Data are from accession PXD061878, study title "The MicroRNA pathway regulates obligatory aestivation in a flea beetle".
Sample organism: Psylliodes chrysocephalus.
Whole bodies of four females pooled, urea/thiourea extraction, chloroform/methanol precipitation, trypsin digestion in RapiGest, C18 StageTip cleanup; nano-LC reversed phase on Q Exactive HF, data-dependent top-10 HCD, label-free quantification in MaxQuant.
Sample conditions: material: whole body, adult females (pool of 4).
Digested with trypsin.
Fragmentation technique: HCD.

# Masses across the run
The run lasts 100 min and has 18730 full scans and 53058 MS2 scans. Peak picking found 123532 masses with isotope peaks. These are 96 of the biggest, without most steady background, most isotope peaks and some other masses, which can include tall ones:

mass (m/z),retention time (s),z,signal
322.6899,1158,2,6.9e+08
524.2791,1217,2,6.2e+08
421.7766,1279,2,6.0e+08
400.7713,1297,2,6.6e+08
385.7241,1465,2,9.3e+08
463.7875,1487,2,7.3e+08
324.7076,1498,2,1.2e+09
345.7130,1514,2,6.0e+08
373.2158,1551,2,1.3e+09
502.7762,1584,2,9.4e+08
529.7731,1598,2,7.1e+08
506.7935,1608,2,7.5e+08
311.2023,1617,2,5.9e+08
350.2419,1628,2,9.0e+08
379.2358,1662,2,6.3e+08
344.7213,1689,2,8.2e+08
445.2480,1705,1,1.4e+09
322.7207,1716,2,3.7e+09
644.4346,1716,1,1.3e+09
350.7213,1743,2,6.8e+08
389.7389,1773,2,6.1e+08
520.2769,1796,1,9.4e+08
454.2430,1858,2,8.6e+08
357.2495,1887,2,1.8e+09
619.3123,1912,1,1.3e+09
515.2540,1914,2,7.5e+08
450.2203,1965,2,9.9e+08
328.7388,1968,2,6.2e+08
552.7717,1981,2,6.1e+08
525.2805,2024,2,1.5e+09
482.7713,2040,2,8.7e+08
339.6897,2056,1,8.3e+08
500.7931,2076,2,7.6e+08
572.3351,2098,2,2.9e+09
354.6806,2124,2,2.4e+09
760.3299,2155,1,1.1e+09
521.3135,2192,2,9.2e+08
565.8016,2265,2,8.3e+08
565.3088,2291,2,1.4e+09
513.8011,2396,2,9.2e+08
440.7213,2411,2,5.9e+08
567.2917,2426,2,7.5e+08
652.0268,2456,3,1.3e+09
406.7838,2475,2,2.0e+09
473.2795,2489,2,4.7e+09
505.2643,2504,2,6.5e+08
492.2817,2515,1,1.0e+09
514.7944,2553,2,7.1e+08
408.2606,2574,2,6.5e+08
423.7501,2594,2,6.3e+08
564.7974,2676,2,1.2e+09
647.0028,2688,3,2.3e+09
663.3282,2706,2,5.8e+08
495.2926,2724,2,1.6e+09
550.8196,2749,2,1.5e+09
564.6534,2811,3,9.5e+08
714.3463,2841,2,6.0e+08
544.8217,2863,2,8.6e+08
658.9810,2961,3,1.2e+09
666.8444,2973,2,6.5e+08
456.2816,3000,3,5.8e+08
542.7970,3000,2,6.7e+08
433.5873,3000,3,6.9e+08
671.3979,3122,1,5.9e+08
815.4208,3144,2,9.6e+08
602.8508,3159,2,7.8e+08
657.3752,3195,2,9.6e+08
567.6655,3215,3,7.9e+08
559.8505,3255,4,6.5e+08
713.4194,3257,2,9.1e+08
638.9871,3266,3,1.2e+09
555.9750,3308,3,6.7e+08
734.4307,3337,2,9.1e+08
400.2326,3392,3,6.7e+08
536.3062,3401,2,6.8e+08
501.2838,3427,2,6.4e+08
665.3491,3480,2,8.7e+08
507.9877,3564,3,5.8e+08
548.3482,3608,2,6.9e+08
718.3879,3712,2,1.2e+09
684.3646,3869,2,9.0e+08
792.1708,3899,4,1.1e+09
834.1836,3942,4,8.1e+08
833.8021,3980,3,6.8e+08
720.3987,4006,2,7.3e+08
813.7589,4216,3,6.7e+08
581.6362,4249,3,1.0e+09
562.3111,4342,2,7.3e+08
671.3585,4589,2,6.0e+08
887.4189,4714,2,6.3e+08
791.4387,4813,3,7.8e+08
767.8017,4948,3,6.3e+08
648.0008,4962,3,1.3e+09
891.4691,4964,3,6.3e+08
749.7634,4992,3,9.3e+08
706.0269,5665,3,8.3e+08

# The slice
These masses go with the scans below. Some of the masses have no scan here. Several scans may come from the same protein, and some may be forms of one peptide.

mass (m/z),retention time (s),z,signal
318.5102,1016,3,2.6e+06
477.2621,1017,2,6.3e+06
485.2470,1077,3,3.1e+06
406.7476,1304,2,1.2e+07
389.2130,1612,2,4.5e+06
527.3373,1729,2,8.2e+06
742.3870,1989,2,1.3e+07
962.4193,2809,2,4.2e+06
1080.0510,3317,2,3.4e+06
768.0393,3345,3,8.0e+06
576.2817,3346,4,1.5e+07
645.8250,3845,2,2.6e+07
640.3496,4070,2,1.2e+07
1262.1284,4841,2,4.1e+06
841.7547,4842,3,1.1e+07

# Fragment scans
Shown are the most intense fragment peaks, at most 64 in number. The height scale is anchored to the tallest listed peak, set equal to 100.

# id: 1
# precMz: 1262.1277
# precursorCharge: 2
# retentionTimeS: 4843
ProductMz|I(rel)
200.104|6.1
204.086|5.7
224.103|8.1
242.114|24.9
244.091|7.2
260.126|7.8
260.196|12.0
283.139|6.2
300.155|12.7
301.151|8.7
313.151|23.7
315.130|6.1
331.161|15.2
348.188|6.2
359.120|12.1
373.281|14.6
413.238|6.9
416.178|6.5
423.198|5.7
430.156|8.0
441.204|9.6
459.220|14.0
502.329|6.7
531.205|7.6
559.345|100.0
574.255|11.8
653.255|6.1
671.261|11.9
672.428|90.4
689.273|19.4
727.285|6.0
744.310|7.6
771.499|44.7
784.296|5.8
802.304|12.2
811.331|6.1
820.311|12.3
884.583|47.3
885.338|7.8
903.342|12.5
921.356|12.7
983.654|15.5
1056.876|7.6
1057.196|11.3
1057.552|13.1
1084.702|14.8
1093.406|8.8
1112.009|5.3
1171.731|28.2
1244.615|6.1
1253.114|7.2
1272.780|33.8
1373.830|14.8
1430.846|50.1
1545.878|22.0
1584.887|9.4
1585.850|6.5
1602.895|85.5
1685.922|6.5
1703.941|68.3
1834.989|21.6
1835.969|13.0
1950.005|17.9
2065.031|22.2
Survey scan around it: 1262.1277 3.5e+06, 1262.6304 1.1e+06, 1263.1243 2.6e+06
Call: ASTAQDDMTGDGTTSTVLVIGELLK
Confidence in the match: firm, 99%
Annotated peaks:
- 260.196: y2
- 373.281: y3
- 502.329: y4
- 559.345: y5
- 672.428: y6
- 771.499: y7
- 884.583: y8
- 983.654: y9
- 1084.702: y10
- 1171.731: y11
- 1272.780: y12
- 1373.830: y13
- 1430.846: y14
- 1545.878: y15
- 1602.895: y16
- 1703.941: y17
- 1834.989: y18
- 1950.005: y19
- 2065.031: y20
- 260.126: b3
- 331.161: b4
- 459.220: b5
- 574.255: b6
- 689.273: b7
- 820.311: b8
- 921.356: b9
- 1093.406: b11
- 1584.887: y16-18
- 1585.850: y16-17
- 1685.922: y17-18
- 242.114: b3-18
- 313.151: b4-18
- 441.204: b5-18
- 671.261: b7-18
- 802.304: b8-18
- 903.342: b9-18
- 1253.114: p-18^2
- 200.104: internal AQ
- 244.091: internal QD
- 283.139: internal TAQ-18
- 300.155: internal IGE
- 301.151: internal TAQ
- 315.130: internal AQD
- 359.120: internal QDD
- 413.238: internal IGEL
- 416.178: internal TAQD
- 430.156: internal AQDD

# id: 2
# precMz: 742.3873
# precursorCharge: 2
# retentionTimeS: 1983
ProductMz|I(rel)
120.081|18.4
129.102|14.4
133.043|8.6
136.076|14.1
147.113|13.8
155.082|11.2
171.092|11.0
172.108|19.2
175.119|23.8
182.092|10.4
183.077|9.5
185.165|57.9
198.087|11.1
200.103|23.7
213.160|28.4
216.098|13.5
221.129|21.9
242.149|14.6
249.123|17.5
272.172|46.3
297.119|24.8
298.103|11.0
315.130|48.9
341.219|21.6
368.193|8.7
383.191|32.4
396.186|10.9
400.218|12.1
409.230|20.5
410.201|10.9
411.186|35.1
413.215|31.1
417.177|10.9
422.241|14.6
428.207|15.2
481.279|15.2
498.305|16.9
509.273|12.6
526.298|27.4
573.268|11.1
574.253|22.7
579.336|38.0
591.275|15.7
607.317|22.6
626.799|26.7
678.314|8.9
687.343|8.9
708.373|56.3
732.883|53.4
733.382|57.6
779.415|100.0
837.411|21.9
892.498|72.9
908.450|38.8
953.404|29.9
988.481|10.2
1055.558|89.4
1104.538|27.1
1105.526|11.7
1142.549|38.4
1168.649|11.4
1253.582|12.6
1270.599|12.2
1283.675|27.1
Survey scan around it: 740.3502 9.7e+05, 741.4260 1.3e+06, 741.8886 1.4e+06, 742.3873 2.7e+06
Call: QADIYIAEGLHPR as its M+1 isotope
Confidence in the match: firm, 99%
Annotated peaks:
- 175.119: y1
- 272.172: y2
- 409.230: y3
- 579.336: y5
- 708.373: y6
- 779.415: y7
- 892.498: y8
- 1055.558: y9
- 1168.649: y10
- 1283.675: y11
- 200.103: b2
- 315.130: b3
- 591.275: b5
- 182.092: b2-18
- 183.077: b2-17
- 297.119: b3-18
- 298.103: b3-17
- 410.201: b4-18
- 411.186: b4-17
- 573.268: b5-18
- 574.253: b5-17
- 172.108: a2
- 732.883: p-18^2
- 733.382: p-17^2
- 136.076: imm(Y)

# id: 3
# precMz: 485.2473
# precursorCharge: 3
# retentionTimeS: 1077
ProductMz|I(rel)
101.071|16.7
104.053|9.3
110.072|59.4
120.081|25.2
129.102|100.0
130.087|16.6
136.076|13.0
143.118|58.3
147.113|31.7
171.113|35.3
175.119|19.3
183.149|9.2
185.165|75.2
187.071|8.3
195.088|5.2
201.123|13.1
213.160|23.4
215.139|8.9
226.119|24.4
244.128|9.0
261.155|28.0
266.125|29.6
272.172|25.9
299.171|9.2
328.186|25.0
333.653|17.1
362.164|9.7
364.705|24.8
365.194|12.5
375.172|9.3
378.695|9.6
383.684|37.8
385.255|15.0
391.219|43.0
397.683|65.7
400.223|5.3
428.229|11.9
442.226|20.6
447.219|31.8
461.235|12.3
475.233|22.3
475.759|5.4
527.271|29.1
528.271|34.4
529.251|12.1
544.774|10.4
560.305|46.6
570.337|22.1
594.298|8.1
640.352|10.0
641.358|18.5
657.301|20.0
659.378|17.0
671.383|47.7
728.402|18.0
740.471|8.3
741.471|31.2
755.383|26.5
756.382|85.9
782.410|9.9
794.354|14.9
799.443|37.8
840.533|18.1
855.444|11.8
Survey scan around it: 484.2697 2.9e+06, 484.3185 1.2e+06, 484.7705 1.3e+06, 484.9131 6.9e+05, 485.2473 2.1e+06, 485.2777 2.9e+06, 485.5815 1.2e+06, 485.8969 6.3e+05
Call: AGHVYEHVLGENK as its M+1 isotope
Confidence in the match: firm, 99%
Annotated peaks:
- 147.113: y1
- 261.155: y2
- 447.219: y4
- 560.305: y5
- 659.378: y6
- 544.774: y9^2
- 594.298: y10^2
- 442.226: y11^3
- 461.235: y12^3
- 266.125: b3
- 365.194: b4
- 657.301: b6
- 794.354: b7
- 397.683: b7^2
- 129.102: y1-18
- 130.087: y1-17
- 244.128: y2-17
- 641.358: y6-18
- 101.071: a2
- 110.072: imm(H)
- 136.076: imm(Y)

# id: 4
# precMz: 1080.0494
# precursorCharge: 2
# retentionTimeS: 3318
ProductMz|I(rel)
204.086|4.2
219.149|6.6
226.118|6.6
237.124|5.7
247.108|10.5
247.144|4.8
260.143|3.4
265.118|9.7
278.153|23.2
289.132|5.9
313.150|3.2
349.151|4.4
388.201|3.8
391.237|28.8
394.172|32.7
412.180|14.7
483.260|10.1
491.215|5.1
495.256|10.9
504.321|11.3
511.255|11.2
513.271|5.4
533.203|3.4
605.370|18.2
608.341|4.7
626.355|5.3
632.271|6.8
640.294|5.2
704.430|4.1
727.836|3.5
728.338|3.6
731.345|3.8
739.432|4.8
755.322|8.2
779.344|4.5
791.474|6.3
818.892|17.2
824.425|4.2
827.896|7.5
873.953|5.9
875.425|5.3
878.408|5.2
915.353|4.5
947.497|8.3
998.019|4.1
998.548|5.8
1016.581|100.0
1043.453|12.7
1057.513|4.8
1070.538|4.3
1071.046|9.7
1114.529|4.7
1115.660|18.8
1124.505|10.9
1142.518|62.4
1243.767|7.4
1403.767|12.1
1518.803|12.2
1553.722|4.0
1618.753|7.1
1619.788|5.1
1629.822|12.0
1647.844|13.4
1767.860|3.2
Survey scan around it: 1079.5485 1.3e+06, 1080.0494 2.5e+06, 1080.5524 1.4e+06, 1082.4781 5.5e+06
Call: YTFVEDC[+57.0215]KVPQSVTILMK as its M+1 isotope
Confidence in the match: firm, 99%
Annotated peaks:
- 278.153: y2
- 391.237: y3
- 504.321: y4
- 605.370: y5
- 704.430: y6
- 791.474: y7
- 1016.581: y9
- 1115.660: y10
- 1403.767: y12
- 1518.803: y13
- 1647.844: y14
- 824.425: y14^2
- 873.953: y15^2
- 947.497: y16^2
- 998.019: y17^2
- 265.118: b2
- 412.180: b3
- 511.255: b4
- 640.294: b5
- 755.322: b6
- 915.353: b7
- 1043.453: b8
- 1142.518: b9
- 727.836: b12^2
- 1553.722: b13
- 827.896: b14^2
- 1767.860: b15
- 260.143: y2-18
- 1629.822: y14-18
- 247.108: b2-18
- 394.172: b3-18
- 1124.505: b9-18
- 818.892: b14-18^2
- 875.425: b15-18^2
- 237.124: a2
- 483.260: a4
- 1114.529: a9
- 1070.538: p-18^2
- 1071.046: p-17^2
- 219.149: internal FV-28
- 226.118: internal PQ
- 247.144: internal FV
- 289.132: internal C[+57.0215]K
- 313.150: internal PQS
- 388.201: internal C[+57.0215]KV
- 491.215: internal FVED
- 513.271: internal PQSVT
- 533.203: internal EDC[+57.0215]K
- 626.355: internal PQSVTI
- 728.338: b12^2 iso1

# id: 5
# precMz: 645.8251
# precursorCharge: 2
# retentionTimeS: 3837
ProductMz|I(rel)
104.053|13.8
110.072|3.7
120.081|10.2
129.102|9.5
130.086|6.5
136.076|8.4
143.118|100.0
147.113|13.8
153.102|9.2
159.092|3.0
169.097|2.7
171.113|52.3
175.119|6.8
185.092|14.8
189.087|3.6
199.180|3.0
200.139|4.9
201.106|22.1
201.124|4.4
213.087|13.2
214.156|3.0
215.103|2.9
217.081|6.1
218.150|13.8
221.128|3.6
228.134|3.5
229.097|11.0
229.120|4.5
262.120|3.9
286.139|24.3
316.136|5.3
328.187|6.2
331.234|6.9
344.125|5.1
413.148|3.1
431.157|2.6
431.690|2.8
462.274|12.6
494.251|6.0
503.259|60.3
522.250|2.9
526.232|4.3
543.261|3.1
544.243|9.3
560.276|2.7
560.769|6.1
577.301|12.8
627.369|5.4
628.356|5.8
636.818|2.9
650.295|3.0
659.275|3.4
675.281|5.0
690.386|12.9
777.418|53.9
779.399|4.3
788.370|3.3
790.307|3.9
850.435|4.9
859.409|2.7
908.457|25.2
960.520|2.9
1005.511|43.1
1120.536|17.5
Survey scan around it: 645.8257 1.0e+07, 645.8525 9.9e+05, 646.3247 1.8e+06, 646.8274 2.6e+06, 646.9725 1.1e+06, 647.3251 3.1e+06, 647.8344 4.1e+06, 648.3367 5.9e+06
Call: GIDPMSLDMLAK
Confidence in the match: firm, 99%
Annotated peaks:
- 147.113: y1
- 218.150: y2
- 331.234: y3
- 462.274: y4
- 577.301: y5
- 690.386: y6
- 777.418: y7
- 908.457: y8
- 1005.511: y9
- 503.259: y9^2
- 1120.536: y10
- 560.769: y10^2
- 171.113: b2
- 286.139: b3
- 129.102: y1-18
- 130.086: y1-17
- 200.139: y2-18
- 201.124: y2-17
- 560.276: y5-17
- 494.251: y9-18^2
- 153.102: b2-18
- 143.118: a2
- 636.818: p-18^2
- 185.092: internal DP-28
- 213.087: internal DP
- 229.120: internal ID
- 344.125: internal DPM
- 431.157: internal DPMS
- 544.243: internal PMSLD
- 675.281: internal PMSLDM
- 104.053: imm(M)

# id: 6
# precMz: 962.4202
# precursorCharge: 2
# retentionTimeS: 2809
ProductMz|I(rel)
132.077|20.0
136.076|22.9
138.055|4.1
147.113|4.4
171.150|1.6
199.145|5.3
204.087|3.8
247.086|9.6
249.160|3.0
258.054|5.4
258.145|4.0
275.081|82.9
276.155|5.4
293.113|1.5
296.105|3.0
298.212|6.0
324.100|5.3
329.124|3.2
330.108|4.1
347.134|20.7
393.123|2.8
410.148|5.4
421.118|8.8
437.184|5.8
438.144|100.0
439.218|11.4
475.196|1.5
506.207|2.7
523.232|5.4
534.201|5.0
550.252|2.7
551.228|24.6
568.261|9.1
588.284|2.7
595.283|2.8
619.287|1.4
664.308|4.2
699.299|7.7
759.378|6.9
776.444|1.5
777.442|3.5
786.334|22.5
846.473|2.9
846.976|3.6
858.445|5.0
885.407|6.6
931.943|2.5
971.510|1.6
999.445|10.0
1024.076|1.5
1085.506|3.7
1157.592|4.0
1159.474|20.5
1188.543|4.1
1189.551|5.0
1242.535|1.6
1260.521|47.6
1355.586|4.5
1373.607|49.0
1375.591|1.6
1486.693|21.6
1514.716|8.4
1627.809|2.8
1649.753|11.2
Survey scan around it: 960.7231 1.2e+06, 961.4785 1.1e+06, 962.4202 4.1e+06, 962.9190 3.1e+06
Call: NC[+57.0215]YILTC[+57.0215]NVSMEYEK
Confidence in the match: firm, 99%
Annotated peaks:
- 147.113: y1
- 276.155: y2
- 439.218: y3
- 568.261: y4
- 699.299: y5
- 786.334: y6
- 885.407: y7
- 999.445: y8
- 1159.474: y9
- 1260.521: y10
- 1373.607: y11
- 1486.693: y12
- 1649.753: y13
- 275.081: b2
- 438.144: b3
- 551.228: b4
- 664.308: b5
- 258.145: y2-18
- 550.252: y4-18
- 1355.586: y11-18
- 258.054: b2-17
- 421.118: b3-17
- 534.201: b4-17
- 247.086: a2
- 410.148: a3
- 523.232: a4
- 293.113: internal EY
- 296.105: internal C[+57.0215]Y-28
- 324.100: internal C[+57.0215]Y
- 437.184: internal C[+57.0215]YI
- 475.196: internal TC[+57.0215]NV
- 136.076: imm(Y)

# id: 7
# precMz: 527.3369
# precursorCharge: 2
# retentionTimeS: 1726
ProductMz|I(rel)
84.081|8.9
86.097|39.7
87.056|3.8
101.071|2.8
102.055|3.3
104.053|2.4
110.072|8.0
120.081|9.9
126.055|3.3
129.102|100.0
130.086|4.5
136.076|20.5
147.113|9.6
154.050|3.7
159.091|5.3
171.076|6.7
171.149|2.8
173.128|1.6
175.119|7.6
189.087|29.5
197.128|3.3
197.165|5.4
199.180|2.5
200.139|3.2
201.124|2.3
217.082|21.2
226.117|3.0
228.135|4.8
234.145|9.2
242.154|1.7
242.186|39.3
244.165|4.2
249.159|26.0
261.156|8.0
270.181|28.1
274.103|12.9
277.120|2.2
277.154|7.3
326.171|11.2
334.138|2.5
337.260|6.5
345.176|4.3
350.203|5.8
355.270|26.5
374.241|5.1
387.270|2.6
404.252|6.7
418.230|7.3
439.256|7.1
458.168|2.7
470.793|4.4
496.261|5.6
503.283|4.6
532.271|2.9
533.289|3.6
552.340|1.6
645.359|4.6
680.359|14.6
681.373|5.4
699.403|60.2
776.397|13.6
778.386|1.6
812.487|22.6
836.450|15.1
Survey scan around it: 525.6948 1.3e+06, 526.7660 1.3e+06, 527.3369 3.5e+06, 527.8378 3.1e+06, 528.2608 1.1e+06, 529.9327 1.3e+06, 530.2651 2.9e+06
Call: IKIPVEINK
Confidence in the match: firm, 99%
Annotated peaks:
- 147.113: y1
- 261.156: y2
- 374.241: y3
- 503.283: y4
- 699.403: y6
- 350.203: y6^2
- 812.487: y7
- 470.793: y8^2
- 242.186: b2
- 355.270: b3
- 129.102: y1-18
- 130.086: y1-17
- 337.260: b3-18
- 326.171: internal PVE
- 439.256: internal IPVE
- 84.081: imm(K-17)
- 86.097: imm(L/I)
- 87.056: imm(N)
- 102.055: imm(E)

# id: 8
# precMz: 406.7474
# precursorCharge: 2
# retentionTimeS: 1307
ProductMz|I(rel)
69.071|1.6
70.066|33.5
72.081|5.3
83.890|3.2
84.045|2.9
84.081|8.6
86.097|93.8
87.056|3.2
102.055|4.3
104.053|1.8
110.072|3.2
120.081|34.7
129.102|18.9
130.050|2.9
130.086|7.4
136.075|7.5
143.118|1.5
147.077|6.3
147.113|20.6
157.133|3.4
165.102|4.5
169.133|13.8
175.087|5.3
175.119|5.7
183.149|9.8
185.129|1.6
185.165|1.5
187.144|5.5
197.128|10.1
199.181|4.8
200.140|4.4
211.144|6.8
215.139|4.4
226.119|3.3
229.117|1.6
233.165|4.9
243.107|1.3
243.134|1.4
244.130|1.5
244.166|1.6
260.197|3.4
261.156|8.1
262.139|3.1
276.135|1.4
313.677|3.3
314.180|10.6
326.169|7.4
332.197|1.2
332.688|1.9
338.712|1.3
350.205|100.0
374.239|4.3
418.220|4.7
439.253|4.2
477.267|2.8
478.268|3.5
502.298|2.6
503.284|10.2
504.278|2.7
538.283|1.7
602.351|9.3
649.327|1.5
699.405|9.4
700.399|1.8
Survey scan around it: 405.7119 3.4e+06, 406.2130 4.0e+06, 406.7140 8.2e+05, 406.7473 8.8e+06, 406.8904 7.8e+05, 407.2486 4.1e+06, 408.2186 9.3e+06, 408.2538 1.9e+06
Compared with scan 7, this peptide measures about 241.18 Da lighter. Shared peaks include that scan's y1, y2, y3, y4, y6 and y6^2.
Call: IPVEINK
Confidence in the match: good, 95%
Annotated peaks:
- 147.113: y1
- 261.156: y2
- 374.239: y3
- 503.284: y4
- 602.351: y5
- 699.405: y6
- 350.205: y6^2
- 211.144: b2
- 439.253: b4
- 129.102: y1-18
- 130.086: y1-17
- 244.130: y2-17
- 183.149: a2
- 169.133: internal PV-28
- 197.128: internal PV
- 215.139: internal EI-28
- 229.117: internal VE
- 243.134: internal EI
- 326.169: internal PVE
- 70.066: imm(P)
- 72.081: imm(V)
- 84.045: imm(E-18)
- 84.081: imm(K-17)
- 86.097: imm(L/I)
- 87.056: imm(N)
- 102.055: imm(E)

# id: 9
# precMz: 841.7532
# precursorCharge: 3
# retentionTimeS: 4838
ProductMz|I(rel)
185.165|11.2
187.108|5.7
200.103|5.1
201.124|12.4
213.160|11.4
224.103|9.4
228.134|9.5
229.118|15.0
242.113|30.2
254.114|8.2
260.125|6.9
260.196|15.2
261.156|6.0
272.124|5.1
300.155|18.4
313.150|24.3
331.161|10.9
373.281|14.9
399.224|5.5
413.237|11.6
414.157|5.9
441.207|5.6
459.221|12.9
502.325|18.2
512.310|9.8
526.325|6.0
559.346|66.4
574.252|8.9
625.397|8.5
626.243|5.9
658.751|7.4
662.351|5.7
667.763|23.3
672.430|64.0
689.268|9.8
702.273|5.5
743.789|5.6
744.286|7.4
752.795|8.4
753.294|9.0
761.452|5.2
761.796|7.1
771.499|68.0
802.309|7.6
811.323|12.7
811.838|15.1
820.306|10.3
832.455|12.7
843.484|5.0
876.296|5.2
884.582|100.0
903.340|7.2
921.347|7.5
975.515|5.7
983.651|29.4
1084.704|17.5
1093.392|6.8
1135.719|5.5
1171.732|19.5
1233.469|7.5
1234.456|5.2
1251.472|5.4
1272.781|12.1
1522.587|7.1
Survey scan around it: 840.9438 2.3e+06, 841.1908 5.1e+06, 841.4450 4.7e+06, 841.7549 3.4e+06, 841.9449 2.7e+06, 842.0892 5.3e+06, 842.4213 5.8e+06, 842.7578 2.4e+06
The same neutral mass as scan 1, at another charge and at about the same time. The peaks in common include that scan's y5, y6, y7, y8, y9, y10, y11 and y12.
Call: ASTAQDDMTGDGTTSTVLVIGELLK
Confidence in the match: firm, 99%
Annotated peaks:
- 260.196: y2
- 373.281: y3
- 502.325: y4
- 559.346: y5
- 672.430: y6
- 771.499: y7
- 884.582: y8
- 983.651: y9
- 1084.704: y10
- 1171.732: y11
- 1272.781: y12
- 975.515: y19^2
- 260.125: b3
- 331.161: b4
- 459.221: b5
- 574.252: b6
- 689.268: b7
- 820.306: b8
- 921.347: b9
- 1251.472: b13
- 843.484: y17-18^2
- 242.113: b3-18
- 313.150: b4-18
- 441.207: b5-18
- 802.309: b8-18
- 903.340: b9-18
- 1233.469: b13-18
- 1234.456: b13-17
- 1522.587: b16-18
- 185.165: internal VL-28
- 200.103: internal AQ
- 201.124: internal TV
- 213.160: internal VL
- 300.155: internal IGE
- 399.224: internal VIGE
- 413.237: internal IGEL

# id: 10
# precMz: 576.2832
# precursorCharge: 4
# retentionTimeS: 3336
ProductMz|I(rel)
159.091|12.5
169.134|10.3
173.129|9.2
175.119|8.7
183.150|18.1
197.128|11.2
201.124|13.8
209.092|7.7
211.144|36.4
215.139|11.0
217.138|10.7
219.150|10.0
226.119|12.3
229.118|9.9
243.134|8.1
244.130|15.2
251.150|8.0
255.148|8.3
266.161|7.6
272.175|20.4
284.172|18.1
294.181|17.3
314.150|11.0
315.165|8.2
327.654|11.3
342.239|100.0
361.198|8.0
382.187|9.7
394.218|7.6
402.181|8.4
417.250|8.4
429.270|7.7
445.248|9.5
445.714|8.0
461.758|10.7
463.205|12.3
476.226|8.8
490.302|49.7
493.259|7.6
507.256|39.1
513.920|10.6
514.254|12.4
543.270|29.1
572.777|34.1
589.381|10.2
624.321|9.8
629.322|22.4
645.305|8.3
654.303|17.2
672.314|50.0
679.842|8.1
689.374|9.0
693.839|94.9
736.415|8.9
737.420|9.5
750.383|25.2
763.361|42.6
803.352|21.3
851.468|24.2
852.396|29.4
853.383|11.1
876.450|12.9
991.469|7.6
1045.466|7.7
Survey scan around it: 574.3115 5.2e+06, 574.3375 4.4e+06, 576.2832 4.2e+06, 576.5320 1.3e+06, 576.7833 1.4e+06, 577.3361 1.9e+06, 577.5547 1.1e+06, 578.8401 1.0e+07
Call: [-17.0265]-QPDKPVDLHMIELMEMQHK
Confidence in the match: firm, 99%
Annotated peaks:
- 284.172: y2
- 543.270: y4
- 672.314: y5
- 803.352: y6
- 402.181: y6^2
- 645.305: y10^2
- 476.226: y11^3
- 513.920: y12^3
- 209.092: b2
- 763.361: b7
- 382.187: b7^2
- 876.450: b8
- 507.256: b9^2
- 572.777: b10^2
- 629.322: b11^2
- 693.839: b12^2
- 750.383: b13^2
- 266.161: y2-18
- 394.218: y3-18
- 654.303: y5-18
- 327.654: y5-18^2
- 169.134: internal PV-28
- 197.128: internal PV
- 201.124: internal DL-28
- 215.139: internal IE-28
- 229.118: internal DL
- 243.134: internal IE
- 244.130: internal DK
- 251.150: internal LH
- 514.254: y12^3 iso1

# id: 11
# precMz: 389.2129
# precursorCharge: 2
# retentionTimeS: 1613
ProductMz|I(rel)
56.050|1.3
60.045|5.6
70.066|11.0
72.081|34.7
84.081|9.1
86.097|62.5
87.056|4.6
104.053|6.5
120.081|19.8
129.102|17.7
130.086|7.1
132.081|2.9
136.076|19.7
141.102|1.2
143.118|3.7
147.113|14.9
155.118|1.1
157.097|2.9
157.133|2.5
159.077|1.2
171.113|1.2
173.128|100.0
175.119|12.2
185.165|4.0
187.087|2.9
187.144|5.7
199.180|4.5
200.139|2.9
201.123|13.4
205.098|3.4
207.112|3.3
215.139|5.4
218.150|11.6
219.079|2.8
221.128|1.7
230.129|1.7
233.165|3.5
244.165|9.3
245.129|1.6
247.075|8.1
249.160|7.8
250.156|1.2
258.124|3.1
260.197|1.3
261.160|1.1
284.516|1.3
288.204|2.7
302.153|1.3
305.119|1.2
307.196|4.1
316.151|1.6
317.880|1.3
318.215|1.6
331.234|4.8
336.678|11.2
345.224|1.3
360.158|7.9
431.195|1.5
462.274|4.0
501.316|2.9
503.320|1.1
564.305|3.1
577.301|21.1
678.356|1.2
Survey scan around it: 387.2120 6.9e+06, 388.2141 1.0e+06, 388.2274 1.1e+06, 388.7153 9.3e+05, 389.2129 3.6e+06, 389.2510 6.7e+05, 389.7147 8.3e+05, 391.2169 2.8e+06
Relative to scan 5, the neutral mass is about 513.22 Da lighter. The peaks in common include scan 5's y1, y2, y3, y4 and y5.
Call: SLDMLAK
Confidence in the match: firm, 98%
Annotated peaks:
- 147.113: y1
- 218.150: y2
- 331.234: y3
- 462.274: y4
- 577.301: y5
- 201.123: b2
- 316.151: b3
- 129.102: y1-18
- 130.086: y1-17
- 200.139: y2-18
- 60.045: a1
- 173.128: a2
- 219.079: internal DM-28
- 245.129: internal ML
- 247.075: internal DM
- 360.158: internal LDM
- 431.195: internal DMLA
- 84.081: imm(K-17)
- 86.097: imm(L/I)
- 104.053: imm(M)

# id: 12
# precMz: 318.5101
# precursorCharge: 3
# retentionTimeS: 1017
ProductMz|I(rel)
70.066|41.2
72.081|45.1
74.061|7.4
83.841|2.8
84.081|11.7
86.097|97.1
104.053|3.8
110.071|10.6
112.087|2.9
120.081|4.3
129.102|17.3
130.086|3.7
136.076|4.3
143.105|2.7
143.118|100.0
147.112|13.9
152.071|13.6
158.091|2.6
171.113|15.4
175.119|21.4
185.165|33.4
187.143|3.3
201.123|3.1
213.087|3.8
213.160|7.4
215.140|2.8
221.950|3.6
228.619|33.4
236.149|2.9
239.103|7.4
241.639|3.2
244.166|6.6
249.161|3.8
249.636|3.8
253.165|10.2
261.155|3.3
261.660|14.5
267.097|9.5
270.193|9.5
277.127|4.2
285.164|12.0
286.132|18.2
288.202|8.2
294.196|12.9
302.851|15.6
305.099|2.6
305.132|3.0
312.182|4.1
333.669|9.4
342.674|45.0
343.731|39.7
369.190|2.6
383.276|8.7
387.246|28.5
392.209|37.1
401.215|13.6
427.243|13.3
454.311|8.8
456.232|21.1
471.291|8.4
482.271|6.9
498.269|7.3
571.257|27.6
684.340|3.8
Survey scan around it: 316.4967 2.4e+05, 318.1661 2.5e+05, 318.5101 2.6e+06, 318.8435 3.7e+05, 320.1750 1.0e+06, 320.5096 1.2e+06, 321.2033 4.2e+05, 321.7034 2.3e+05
Call: GLVLDHGSR
Confidence in the match: firm, 98%
Annotated peaks:
- 175.119: y1
- 456.232: y4
- 228.619: y4^2
- 571.257: y5
- 286.132: y5^2
- 684.340: y6
- 342.674: y6^2
- 392.209: y7^2
- 171.113: b2
- 158.091: y1-17
- 277.127: y5-18^2
- 333.669: y6-18^2
- 143.118: a2
- 185.165: internal LV-28
- 213.160: internal LV
- 72.081: imm(V)
- 86.097: imm(L/I)
- 110.071: imm(H)
- 112.087: imm(R-17)

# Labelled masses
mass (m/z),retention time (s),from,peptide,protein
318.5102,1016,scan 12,GLVLDHGSR,Chaperonin (A0A9P0D070)
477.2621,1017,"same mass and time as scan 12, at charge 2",GLVLDHGSR,Chaperonin (A0A9P0D070)
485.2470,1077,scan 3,AGHVYEHVLGENK as its M+1 isotope,Chaperonin (A0A9P0D070)
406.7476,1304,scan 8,IPVEINK,Chaperonin (A0A9P0D070)
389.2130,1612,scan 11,SLDMLAK,Chaperonin (A0A9P0D070)
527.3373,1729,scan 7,IKIPVEINK,Chaperonin (A0A9P0D070)
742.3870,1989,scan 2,QADIYIAEGLHPR as its M+1 isotope,Chaperonin (A0A9P0D070)
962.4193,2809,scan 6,NC[+57.0215]YILTC[+57.0215]NVSMEYEK,Chaperonin (A0A9P0D070)
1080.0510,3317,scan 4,YTFVEDC[+57.0215]KVPQSVTILMK as its M+1 isotope,Chaperonin (A0A9P0D070)
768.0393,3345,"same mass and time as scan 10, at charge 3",[-17.0265]-QPDKPVDLHMIELMEMQHK,Chaperonin (A0A9P0D070)
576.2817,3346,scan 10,[-17.0265]-QPDKPVDLHMIELMEMQHK,Chaperonin (A0A9P0D070)
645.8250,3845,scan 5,GIDPMSLDMLAK,Chaperonin (A0A9P0D070)
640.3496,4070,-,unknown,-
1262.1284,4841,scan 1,ASTAQDDMTGDGTTSTVLVIGELLK,Chaperonin (A0A9P0D070)
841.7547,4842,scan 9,ASTAQDDMTGDGTTSTVLVIGELLK,Chaperonin (A0A9P0D070)

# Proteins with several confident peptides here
- Scans 1, 2, 3, 4, 5, 6, 7, 8, 9, 10, 11 and 12: 11 peptides of Chaperonin (PSYICH_LOCUS12621, A0A9P0D070). These scans cover residues 79-116, 136-144, 180-198, 208-216, 226-240, 295-306 and 346-376 of its 530 residues.